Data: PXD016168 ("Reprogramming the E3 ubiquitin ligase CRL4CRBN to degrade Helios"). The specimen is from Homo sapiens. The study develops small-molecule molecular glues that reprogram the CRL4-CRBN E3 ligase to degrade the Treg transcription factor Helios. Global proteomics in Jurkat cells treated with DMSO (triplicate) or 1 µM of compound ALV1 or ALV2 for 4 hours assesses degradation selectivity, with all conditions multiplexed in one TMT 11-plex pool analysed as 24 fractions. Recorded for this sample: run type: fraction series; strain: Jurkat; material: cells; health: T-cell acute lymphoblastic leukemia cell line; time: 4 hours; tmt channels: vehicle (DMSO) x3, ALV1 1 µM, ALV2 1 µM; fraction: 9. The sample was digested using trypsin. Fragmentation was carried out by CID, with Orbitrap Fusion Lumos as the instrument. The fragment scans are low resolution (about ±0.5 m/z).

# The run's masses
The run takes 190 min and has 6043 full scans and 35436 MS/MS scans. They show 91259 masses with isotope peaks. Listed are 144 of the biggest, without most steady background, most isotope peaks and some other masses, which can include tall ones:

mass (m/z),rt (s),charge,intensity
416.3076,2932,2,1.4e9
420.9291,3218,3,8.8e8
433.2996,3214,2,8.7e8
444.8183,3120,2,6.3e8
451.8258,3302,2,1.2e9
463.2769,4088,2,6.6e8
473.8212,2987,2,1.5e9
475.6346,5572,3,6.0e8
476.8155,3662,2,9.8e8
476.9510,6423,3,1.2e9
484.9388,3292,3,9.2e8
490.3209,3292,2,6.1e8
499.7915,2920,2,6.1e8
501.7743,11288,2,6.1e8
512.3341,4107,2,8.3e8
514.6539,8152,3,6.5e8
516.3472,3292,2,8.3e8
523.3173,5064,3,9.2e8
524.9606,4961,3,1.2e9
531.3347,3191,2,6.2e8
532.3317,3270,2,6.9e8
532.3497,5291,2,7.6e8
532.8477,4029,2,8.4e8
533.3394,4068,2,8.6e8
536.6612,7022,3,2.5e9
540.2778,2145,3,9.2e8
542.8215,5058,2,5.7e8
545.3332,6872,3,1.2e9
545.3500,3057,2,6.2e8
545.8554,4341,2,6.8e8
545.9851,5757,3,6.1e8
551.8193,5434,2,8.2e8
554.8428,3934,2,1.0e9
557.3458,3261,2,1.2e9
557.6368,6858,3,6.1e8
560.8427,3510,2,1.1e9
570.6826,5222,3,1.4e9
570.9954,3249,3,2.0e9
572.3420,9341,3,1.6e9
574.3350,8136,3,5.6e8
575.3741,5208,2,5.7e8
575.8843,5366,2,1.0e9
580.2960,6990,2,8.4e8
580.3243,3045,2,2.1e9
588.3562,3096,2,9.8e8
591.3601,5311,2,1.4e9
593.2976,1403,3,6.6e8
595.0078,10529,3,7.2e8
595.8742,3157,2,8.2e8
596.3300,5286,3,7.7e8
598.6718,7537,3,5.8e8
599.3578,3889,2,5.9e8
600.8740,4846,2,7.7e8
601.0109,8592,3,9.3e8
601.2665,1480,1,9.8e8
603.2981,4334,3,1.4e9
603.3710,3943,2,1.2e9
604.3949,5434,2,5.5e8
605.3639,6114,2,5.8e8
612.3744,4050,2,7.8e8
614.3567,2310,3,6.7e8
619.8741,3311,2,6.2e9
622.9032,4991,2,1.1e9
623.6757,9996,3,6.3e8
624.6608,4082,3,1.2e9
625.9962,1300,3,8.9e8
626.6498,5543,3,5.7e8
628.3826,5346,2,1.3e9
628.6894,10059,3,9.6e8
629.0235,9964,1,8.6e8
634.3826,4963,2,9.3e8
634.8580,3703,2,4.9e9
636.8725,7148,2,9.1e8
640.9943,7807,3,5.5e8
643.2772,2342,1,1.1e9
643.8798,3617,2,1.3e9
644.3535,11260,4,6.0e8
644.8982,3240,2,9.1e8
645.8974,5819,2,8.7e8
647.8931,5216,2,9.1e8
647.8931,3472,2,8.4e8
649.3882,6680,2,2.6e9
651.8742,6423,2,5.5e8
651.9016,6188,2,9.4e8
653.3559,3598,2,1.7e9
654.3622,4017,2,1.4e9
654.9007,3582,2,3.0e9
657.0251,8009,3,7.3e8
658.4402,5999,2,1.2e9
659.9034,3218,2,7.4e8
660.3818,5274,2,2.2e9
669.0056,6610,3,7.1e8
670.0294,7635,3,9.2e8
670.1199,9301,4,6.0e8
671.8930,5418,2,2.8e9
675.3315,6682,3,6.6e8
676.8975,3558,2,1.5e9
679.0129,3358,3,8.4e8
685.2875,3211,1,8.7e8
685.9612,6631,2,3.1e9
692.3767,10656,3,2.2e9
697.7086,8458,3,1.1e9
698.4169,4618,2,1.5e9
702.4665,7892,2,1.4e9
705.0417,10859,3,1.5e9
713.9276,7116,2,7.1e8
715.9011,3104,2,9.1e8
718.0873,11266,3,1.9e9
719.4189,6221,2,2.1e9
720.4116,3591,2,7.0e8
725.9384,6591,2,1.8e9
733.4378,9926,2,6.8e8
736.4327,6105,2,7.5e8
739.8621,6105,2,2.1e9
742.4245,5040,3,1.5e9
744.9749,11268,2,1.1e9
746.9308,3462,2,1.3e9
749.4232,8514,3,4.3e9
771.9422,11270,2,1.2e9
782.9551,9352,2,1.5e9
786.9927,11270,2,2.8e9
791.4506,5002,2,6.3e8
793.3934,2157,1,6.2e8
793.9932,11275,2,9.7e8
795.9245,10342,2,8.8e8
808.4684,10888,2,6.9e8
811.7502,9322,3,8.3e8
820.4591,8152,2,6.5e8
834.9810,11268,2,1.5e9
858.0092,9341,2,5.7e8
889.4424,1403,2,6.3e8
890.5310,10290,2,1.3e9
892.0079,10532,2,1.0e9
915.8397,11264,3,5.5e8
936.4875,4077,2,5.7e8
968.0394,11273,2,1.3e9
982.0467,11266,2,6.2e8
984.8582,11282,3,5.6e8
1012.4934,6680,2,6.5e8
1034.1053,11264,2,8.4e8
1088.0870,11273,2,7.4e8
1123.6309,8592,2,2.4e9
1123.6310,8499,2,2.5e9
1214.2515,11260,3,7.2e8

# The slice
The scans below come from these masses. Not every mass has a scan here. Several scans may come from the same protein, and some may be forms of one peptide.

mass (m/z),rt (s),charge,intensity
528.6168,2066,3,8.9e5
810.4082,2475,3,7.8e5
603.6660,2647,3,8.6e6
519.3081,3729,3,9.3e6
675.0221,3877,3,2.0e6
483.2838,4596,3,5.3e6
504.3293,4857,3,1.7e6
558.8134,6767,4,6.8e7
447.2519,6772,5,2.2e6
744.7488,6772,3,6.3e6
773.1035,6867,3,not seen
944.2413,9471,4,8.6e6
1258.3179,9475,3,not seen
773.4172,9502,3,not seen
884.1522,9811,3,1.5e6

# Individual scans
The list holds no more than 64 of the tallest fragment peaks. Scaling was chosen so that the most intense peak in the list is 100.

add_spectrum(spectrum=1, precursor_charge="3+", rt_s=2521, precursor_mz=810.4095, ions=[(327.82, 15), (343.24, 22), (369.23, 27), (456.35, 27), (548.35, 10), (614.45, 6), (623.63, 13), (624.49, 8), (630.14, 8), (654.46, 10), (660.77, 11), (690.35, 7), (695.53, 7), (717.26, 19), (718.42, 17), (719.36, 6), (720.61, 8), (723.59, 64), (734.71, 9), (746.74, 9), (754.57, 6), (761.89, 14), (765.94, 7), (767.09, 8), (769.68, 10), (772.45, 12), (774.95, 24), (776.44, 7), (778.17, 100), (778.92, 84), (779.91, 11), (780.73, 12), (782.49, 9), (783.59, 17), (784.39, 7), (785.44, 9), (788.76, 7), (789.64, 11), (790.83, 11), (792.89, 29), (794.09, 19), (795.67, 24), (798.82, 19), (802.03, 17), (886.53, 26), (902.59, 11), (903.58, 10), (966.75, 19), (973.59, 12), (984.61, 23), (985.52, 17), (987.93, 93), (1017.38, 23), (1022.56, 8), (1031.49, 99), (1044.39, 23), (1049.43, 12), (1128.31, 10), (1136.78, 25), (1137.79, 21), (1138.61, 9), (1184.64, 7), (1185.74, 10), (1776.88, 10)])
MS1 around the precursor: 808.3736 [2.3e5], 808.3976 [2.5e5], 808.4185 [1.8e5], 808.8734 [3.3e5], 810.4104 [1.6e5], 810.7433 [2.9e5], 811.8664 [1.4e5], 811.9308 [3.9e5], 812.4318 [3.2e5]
Fragment matches:
369.23: y3+
654.46: y5+
327.82: y5++
623.63: y12++
723.59: y14++
780.73: y15++
987.93: y20++
1044.39: y21++
343.24: b1+
456.35: b2+
695.53: b5+
782.49: b6+
984.61: b8+
1184.64: b10+
966.75: b18++
1031.49: b19++
1128.31: b21++
614.45: y12-H2O++
778.17: b15-H2O++
754.57: a6+
985.52: b8+ 13C
Assignment: [+229.1629]-LLPAASSDAESGTGSSDREPPR
Match confidence: 0.99
Source protein: Microtubule cross-linking factor 1 (MTCL1, Q9Y4B5)

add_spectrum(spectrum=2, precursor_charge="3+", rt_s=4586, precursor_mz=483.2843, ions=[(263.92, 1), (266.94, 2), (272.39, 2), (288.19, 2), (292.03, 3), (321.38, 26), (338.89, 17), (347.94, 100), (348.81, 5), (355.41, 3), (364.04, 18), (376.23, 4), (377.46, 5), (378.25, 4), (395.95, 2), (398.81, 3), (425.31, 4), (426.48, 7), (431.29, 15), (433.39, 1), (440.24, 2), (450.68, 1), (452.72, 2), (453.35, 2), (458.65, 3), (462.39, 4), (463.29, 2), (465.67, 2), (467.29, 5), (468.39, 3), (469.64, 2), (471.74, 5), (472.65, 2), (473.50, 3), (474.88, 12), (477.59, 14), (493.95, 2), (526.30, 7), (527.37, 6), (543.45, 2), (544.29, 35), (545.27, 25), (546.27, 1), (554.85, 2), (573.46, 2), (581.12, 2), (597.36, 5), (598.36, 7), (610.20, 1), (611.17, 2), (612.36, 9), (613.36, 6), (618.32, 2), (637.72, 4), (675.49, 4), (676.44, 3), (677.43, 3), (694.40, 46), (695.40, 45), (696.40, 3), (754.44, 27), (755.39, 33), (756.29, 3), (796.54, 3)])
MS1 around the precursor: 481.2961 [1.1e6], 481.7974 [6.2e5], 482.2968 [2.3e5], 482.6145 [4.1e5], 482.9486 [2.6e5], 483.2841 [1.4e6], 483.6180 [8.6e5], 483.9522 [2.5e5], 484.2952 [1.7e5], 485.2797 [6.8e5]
Fragment matches:
425.31: y3+
597.36: y5+
694.40: y6+
347.94: y6++
544.29: b3+
754.44: b5+
321.38: y9+++ or b4++
338.89: y6-H2O++ or y10-H2O+++
477.59: precursor-H2O+++
Assignment: [+229.1629]-WAGPLPATHLR
Match confidence: 0.99
Source protein: Adenine DNA glycosylase (MUTYH, Q9UIF7)

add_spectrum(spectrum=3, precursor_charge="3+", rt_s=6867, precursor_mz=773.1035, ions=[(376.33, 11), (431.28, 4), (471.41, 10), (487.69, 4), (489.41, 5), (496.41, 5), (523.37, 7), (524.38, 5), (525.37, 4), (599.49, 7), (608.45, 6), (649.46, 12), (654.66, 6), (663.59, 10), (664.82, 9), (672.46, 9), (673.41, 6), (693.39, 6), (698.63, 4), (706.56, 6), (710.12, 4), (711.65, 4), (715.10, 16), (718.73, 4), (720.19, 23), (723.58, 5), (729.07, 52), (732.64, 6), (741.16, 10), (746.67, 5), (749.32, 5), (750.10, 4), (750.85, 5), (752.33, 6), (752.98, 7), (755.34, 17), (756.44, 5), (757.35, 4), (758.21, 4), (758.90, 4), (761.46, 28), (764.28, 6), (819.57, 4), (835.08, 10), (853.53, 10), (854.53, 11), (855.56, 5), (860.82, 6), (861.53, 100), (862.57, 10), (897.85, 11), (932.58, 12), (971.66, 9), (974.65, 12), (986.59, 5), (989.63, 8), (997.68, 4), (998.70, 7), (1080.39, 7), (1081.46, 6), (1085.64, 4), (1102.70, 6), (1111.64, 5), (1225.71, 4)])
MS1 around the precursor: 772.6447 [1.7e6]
Fragment matches:
376.33: y1+
489.41: y2+
649.46: y3+
861.53: y5+
431.28: y5++
974.65: y6+
1102.70: y7+
693.39: y10++
599.49: b4+
819.57: b6+
932.58: b7+
989.63: b8+
608.45: b10++
672.46: b11++
729.07: b12++
835.08: b14++
471.41: y2-H2O+
1085.64: y7-NH3+
741.16: y11-H2O++
663.59: b11-H2O++
971.66: b16++ or b8-H2O+
862.57: y5+ 13C
Assignment: AAVK[+229.1629]GYLGPEQLPDC[+57.0215]LK[+229.1629]
Match confidence: 0.99
Source protein: Malate dehydrogenase, mitochondrial (MDH2, P40926)

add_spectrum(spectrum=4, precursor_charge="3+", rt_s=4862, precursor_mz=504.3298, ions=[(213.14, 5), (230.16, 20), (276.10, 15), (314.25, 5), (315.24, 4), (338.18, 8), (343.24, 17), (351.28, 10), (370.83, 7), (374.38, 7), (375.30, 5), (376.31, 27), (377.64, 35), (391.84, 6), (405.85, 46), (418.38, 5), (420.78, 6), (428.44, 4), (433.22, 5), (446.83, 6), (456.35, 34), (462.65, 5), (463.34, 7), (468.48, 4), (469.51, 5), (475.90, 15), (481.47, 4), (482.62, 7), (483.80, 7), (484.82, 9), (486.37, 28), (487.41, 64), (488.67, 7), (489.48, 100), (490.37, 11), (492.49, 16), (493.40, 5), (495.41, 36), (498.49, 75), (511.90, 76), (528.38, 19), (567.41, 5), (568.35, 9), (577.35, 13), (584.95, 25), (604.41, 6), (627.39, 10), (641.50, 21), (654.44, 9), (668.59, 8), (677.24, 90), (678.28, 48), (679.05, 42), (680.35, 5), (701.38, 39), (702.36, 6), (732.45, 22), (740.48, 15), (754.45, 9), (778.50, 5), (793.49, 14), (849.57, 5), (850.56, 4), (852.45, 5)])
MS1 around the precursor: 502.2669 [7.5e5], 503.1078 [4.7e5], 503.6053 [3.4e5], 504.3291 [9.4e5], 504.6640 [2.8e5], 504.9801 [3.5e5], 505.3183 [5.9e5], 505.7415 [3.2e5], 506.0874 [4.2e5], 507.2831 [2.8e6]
Fragment matches:
376.31: y1+
489.48: y2+
604.41: y3+
701.38: y4+
351.28: y4++
528.38: y7++
584.95: y8++
343.24: b1+
456.35: b2+
654.44: b4+
405.85: b5++
511.90: b7++
568.35: b8++
793.49: b5-NH3+
428.44: a2+
498.49: precursor-H2O+++
490.37: y2+ 13C
702.36: y4+ 13C
Assignment: [+229.1629]-LLPTRPDLK[+229.1629]
Match confidence: 0.99
Source protein: Probable ATP-dependent RNA helicase DHX34 (DHX34, Q14147)

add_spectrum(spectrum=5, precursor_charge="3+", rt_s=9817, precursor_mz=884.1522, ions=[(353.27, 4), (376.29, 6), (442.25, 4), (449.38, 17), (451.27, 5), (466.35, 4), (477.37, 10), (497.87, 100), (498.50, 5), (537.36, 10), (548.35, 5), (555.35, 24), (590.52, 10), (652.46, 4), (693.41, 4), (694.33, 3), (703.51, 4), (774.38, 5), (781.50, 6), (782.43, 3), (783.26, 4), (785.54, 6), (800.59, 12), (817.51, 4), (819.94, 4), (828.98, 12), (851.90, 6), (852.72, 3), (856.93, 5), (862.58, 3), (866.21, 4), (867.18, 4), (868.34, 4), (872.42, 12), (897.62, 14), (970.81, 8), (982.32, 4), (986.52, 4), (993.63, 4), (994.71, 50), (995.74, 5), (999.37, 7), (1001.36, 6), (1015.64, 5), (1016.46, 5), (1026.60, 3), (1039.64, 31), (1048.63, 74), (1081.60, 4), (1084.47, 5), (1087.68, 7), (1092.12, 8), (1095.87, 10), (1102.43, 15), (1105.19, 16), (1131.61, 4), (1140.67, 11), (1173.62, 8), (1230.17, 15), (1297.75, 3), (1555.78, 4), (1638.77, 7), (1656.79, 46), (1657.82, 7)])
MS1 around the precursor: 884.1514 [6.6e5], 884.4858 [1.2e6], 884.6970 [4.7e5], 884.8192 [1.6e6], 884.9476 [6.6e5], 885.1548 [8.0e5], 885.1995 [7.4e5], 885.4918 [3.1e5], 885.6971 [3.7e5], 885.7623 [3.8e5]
Fragment matches:
376.29: y1+
477.37: y2+
590.52: y3+
703.51: y4+
800.59: y5+
897.62: y6+
449.38: y6++
994.71: y7+
497.87: y7++
1095.87: y8+
548.35: y8++
785.54: y12++
1048.63: y17++
1105.19: y18++
1140.67: y19++
442.25: b5+
555.35: b6+
652.46: b7+
781.50: b8+
1081.60: b11+
1297.75: b13+
1555.78: b15+
1656.79: b16+
828.98: b16++
1087.68: b21++
862.58: y14-H2O++
1039.64: y17-H2O++
1131.61: y19-H2O++
353.27: b4-H2O+
537.36: b6-H2O+
993.63: b10-NH3+
819.94: b16-H2O++
782.43: b8+ 13C
995.74: y7+ 13C
1657.82: b16+ 13C
Assignment: ASLVALPEQTASEEETPPPLLTK[+229.1629]
Match confidence: 0.99
Source protein: Apoptotic chromatin condensation inducer in the nucleus (ACIN1, Q9UKV3)

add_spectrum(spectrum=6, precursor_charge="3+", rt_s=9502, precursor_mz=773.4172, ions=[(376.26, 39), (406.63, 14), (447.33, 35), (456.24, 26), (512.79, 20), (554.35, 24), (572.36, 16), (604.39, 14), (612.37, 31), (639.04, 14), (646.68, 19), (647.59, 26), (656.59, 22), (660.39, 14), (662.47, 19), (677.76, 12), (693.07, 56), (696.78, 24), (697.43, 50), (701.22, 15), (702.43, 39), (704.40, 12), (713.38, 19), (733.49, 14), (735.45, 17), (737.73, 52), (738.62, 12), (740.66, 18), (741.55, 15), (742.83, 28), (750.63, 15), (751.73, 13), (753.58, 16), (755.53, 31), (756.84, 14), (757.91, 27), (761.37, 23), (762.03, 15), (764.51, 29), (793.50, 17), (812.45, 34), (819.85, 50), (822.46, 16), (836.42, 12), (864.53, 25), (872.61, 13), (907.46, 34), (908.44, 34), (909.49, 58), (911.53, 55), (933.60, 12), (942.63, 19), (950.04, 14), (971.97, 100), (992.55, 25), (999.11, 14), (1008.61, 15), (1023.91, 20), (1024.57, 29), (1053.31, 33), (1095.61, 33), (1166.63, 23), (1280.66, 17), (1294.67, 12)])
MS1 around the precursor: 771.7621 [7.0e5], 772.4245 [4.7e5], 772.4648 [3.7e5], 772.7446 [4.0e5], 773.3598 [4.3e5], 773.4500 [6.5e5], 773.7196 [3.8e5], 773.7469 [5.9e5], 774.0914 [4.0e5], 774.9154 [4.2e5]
Fragment matches:
572.36: y4+
735.45: y5+
822.46: y6+
909.49: y7+
1008.61: y8+
1095.61: y9+
1166.63: y10+
1294.67: y11+
704.40: y12++
713.38: b4+
812.45: b5+
911.53: b6+
1024.57: b7+
612.37: b9++
942.63: b15++
999.11: b16++
554.35: y4-H2O+
933.60: b15-H2O++
Assignment: [+229.1629]-QPEEVVLQASVSSYHLFR
Match confidence: 0.99
Source protein: Adenine DNA glycosylase (MUTYH, Q9UIF7)

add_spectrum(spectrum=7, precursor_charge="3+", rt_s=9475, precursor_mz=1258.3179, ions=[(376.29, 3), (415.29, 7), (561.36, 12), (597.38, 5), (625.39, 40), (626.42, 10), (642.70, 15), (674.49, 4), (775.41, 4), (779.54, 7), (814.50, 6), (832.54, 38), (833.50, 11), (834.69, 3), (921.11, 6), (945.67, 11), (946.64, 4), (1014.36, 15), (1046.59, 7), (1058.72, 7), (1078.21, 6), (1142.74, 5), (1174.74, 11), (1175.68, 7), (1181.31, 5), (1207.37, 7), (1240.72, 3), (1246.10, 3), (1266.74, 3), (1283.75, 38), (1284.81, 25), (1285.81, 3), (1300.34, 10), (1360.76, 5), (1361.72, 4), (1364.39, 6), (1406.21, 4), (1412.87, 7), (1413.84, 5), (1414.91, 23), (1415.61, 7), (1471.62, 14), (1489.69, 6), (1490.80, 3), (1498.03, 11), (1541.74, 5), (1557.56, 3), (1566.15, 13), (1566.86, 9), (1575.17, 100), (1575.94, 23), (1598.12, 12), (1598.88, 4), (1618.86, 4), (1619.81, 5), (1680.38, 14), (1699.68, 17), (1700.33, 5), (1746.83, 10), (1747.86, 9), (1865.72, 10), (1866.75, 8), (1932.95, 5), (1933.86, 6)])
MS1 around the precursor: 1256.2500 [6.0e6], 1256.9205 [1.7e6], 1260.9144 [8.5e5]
Fragment matches:
376.29: y1+
561.36: y3+
674.49: y4+
775.41: y5+
832.54: y6+
945.67: y7+
1058.72: y8+
1283.75: y10+
642.70: y10++
1412.87: y11+
921.11: y15++
1014.36: y17++
1078.21: y18++
1142.74: y19++
1207.37: y20++
1300.34: y22++
1364.39: y23++
1498.03: y26++
1575.17: y28++
415.29: b3+
625.39: b5+
779.54: b7+
1046.59: b10+
1174.74: b11+
1360.76: b13+
1618.86: b15+
1746.83: b16+
1932.95: b18+
1181.31: b22++
1414.91: b26++
1471.62: b27++
1699.68: b32++
814.50: y6-H2O+
1266.74: y10-NH3+
597.38: a5+
626.42: b5+ 13C
833.50: y6+ 13C
946.64: y7+ 13C
1175.68: b11+ 13C
1284.81: y10+ 13C
1361.72: b13+ 13C
1413.84: y11+ 13C
1619.81: b15+ 13C
1747.86: b16+ 13C
1933.86: b18+ 13C
Assignment: [+229.1629]-GGAPLPGPGLQGEEEQGEGDQQEPQLLGTINAK[+229.1629]
Match confidence: 0.99
Source protein: Microtubule cross-linking factor 1 (MTCL1, Q9Y4B5)

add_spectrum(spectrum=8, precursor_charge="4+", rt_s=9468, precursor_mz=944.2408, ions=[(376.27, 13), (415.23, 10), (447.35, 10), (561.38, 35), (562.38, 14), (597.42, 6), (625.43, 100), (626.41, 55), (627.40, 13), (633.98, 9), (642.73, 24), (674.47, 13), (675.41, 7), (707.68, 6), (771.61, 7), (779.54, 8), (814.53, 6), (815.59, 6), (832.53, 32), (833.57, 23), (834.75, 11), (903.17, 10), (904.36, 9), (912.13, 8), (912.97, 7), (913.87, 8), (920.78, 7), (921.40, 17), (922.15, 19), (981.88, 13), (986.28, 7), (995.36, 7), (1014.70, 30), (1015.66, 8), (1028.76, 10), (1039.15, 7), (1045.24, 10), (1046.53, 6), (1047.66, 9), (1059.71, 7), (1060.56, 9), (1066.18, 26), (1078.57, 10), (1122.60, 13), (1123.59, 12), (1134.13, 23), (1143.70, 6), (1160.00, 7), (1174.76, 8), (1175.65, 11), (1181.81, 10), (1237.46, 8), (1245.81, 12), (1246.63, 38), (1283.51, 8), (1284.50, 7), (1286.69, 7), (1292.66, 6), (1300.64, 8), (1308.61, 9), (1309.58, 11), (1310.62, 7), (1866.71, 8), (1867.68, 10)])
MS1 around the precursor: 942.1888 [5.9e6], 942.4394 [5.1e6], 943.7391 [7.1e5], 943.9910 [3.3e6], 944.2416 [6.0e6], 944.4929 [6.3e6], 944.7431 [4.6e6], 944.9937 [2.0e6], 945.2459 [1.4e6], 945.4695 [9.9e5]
Fragment matches:
376.27: y1+
447.35: y2+
562.38: y3+
833.57: y6+
1059.71: y8+
707.68: y11++
771.61: y12++
986.28: y16++
1014.70: y17++
1078.57: y18++
1300.64: y22++
415.23: b3+
625.43: b5+
779.54: b7+
1046.53: b10+
1174.76: b11+
1245.81: b23++
815.59: y6-H2O+
1134.13: y19-H2O++
597.42: a5+
626.41: b5+ 13C
834.75: y6+ 13C
Assignment: [+229.1629]-GGAPLPGPGLQGEEEQGEGDQQEPQLLGTIN[+0.9840]AK[+229.1629]
Match confidence: 0.35
Next best: [+229.1629]-GGAPLPGPGLQGEEEQGEGDQQEPQLLGTINAK[+229.1629] isolated at M+1 - 0.25; [+229.1629]-GGAPLPGPGLQGEEEQGEGDQQEPQ[+0.9840]LLGTINAK[+229.1629] - 0.20; [+229.1629]-GGAPLPGPGLQGEEEQGEGDQQ[+0.9840]EPQLLGTINAK[+229.1629] - 0.05; other - 0.15
Source protein: Microtubule cross-linking factor 1 (MTCL1, Q9Y4B5)

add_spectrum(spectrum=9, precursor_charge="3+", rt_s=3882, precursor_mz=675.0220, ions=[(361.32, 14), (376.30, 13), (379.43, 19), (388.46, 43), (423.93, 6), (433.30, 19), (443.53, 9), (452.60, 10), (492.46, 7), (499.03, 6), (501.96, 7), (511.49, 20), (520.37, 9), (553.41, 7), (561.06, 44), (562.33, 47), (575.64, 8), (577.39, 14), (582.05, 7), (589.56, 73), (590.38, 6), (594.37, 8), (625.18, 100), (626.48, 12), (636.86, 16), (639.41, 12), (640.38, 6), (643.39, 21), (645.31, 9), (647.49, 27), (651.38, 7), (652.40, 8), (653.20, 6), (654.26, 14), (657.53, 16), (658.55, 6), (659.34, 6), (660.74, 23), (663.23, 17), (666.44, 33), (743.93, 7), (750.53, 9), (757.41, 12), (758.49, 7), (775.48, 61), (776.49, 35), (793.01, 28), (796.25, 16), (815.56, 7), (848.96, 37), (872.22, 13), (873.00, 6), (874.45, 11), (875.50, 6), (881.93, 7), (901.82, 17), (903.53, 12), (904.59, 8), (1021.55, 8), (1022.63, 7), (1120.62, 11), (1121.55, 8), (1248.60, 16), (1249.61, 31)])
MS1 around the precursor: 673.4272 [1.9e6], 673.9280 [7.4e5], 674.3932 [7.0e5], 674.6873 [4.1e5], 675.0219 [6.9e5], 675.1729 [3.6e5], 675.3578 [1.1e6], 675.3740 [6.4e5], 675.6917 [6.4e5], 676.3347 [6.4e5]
Fragment matches:
376.30: y1+
433.30: y2+
520.37: y3+
577.39: y4+
775.48: y6+
423.93: y7++
903.53: y8+
452.60: y8++
501.96: y9++
874.45: b6+
1021.55: b7+
1120.62: b8+
561.06: b8++
589.56: b9++
1248.60: b10+
643.39: b4-H2O+
815.56: b15-H2O++
388.46: y6++ or b5++
625.18: y11++ or b10++
757.41: y6-H2O+ or b5-H2O+
776.49: y6+ 13C
875.50: b6+ 13C
904.59: y8+ 13C
1121.55: b8+ 13C
Assignment: [+229.1629]-NSDDNVFVGAPTGSGK[+229.1629]
Match confidence: 0.99
Source protein: U5 small nuclear ribonucleoprotein 200 kDa helicase (SNRNP200, O75643)

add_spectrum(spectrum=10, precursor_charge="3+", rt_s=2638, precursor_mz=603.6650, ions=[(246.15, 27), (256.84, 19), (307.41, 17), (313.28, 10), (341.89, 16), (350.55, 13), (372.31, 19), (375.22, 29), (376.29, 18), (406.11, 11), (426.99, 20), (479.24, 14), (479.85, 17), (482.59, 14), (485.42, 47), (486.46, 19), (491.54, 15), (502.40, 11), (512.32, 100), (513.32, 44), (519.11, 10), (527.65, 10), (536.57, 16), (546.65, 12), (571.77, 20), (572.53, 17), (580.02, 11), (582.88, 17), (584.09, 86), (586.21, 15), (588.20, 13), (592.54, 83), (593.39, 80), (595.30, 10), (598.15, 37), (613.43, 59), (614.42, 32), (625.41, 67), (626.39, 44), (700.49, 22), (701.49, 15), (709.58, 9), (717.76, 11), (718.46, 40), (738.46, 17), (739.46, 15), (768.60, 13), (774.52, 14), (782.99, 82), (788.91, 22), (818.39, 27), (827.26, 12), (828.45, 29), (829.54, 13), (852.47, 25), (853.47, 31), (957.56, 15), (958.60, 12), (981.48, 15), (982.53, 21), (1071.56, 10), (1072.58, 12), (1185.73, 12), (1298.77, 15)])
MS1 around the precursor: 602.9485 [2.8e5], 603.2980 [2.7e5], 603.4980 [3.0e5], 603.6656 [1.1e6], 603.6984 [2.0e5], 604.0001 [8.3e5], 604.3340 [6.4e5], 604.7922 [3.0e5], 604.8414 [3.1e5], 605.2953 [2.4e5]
Fragment matches:
246.15: y2+
375.22: y3+
512.32: y4+
256.84: y4++
625.41: y5+
313.28: y5++
738.46: y6+
852.47: y7+
426.99: y7++
981.48: y8+
491.54: y8++
372.31: b2+
485.42: b3+
613.43: b4+
700.49: b5+
828.45: b6+
957.56: b7+
479.24: b7++
1071.56: b8+
536.57: b8++
584.09: b9-H2O++
486.46: b3+ 13C
513.32: y4+ 13C
614.42: b4+ 13C
829.54: b6+ 13C
Assignment: [+229.1629]-AALQSQENLIHEAR
Match confidence: 0.99
Source protein: Isoform 3 of Centrosomal protein of 63 kDa (CEP63, Q96MT8-3) (or a close relative)

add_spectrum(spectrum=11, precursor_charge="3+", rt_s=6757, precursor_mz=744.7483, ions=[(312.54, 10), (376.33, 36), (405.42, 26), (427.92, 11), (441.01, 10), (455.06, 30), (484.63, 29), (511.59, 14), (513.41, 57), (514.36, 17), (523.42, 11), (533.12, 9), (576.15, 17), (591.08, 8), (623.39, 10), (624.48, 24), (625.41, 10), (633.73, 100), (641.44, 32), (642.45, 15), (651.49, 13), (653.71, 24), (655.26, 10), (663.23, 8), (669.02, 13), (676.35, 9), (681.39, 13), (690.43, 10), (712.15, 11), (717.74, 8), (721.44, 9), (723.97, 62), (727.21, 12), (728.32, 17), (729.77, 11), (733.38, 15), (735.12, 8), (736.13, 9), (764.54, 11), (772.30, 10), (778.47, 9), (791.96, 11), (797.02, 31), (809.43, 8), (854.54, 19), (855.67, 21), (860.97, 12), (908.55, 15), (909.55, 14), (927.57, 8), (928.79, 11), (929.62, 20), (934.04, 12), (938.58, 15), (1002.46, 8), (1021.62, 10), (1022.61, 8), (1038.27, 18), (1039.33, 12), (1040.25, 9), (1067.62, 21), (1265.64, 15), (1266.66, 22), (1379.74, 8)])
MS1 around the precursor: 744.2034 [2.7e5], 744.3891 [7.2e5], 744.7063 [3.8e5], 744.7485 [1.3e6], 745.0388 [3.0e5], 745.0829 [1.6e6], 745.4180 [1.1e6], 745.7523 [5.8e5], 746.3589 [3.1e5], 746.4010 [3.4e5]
Fragment matches:
376.33: y1+
513.41: y2+
641.44: y3+
854.54: y5+
427.92: y5++
663.23: y9++
681.39: b3+
809.43: b4+
405.42: b4++
908.55: b5+
455.06: b5++
1021.62: b6+
511.59: b6++
576.15: b7++
1265.64: b8+
633.73: b8++
623.39: y3-H2O+
624.48: b8-H2O++ or y3-NH3+
514.36: y2+ 13C
642.45: y3+ 13C
1022.61: b6+ 13C
Assignment: [+229.1629]-HWQQVLEDINVQHK[+229.1629]
Match confidence: 0.99
Source protein: Mediator of RNA polymerase II transcription subunit 28 (MED28, Q9H204)

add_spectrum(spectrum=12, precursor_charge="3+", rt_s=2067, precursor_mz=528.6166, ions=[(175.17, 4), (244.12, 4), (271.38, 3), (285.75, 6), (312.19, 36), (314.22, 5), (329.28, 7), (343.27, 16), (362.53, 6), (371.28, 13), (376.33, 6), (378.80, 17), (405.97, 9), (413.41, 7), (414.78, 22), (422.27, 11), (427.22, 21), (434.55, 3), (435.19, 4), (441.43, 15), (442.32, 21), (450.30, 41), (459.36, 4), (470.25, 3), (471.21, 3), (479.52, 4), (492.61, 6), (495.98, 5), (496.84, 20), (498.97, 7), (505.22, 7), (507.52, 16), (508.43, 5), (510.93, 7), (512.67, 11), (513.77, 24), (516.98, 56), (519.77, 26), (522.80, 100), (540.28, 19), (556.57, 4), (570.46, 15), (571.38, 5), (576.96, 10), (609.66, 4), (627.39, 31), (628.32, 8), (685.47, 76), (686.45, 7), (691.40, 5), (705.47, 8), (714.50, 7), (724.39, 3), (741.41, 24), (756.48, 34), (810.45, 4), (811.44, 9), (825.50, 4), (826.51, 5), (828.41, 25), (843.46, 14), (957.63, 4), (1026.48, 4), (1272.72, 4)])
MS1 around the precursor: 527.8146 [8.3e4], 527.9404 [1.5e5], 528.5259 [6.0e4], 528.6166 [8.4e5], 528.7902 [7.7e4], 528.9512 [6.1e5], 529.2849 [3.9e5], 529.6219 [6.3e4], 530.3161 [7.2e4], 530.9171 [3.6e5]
Fragment matches:
175.17: y1+
312.19: y2+
427.22: y3+
540.28: y4+
627.39: y5+
314.22: y5++
741.41: y6+
371.28: y6++
828.41: y7+
414.78: y7++
450.30: y8++
507.52: y9++
329.28: b1+
442.32: b2+
685.47: b4+
343.27: b4++
756.48: b5+
378.80: b5++
843.46: b6+
422.27: b6++
957.63: b7+
479.52: b7++
1272.72: b10+
705.47: b11++
724.39: y6-NH3+
810.45: y7-H2O+
441.43: y8-H2O++
825.50: b6-H2O+
826.51: b6-NH3+
470.25: b7-H2O++
513.77: b8-H2O++
570.46: b3+ or b9-H2O++
686.45: b4+ 13C
Assignment: [+229.1629]-VLQDASNSIDHR
Match confidence: 0.99
Source protein: G-protein-signaling modulator 2 (GPSM2, P81274)

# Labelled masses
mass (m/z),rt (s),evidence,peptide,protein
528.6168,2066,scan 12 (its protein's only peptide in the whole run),[+229.1629]-VLQDASNSIDHR,GPSM2 (rests on one peptide)
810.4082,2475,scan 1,[+229.1629]-LLPAASSDAESGTGSSDREPPR,MTCL1
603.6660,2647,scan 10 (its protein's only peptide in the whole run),[+229.1629]-AALQSQENLIHEAR,CEP63 (or a close relative) (rests on one peptide)
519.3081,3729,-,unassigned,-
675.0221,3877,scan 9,[+229.1629]-NSDDNVFVGAPTGSGK[+229.1629],SNRNP200
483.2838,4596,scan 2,[+229.1629]-WAGPLPATHLR,MUTYH
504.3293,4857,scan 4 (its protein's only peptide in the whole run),[+229.1629]-LLPTRPDLK[+229.1629],DHX34 (rests on one peptide)
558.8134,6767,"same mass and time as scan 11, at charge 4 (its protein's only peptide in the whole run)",[+229.1629]-HWQQVLEDINVQHK[+229.1629],MED28 (rests on one peptide)
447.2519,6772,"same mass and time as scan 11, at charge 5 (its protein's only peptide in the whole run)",[+229.1629]-HWQQVLEDINVQHK[+229.1629],MED28 (rests on one peptide)
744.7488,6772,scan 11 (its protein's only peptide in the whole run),[+229.1629]-HWQQVLEDINVQHK[+229.1629],MED28 (rests on one peptide)
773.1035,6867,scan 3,AAVK[+229.1629]GYLGPEQLPDC[+57.0215]LK[+229.1629],MDH2
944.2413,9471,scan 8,[+229.1629]-GGAPLPGPGLQGEEEQGEGDQQEPQLLGTIN[+0.9840]AK[+229.1629] (modification uncertain),MTCL1
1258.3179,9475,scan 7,[+229.1629]-GGAPLPGPGLQGEEEQGEGDQQEPQLLGTINAK[+229.1629],MTCL1
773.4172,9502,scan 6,[+229.1629]-QPEEVVLQASVSSYHLFR,MUTYH
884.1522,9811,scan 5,ASLVALPEQTASEEETPPPLLTK[+229.1629],ACIN1

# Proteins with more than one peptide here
- Scans 1, 7 and 8: 2 peptides of Microtubule cross-linking factor 1 (MTCL1, Q9Y4B5). These scans cover residues 226-247 and 846-878 of its 1905 residues.
- Scans 2 and 6: 2 peptides of Adenine DNA glycosylase (MUTYH, Q9UIF7). These scans cover residues 68-85 and 424-434 of its 546 residues.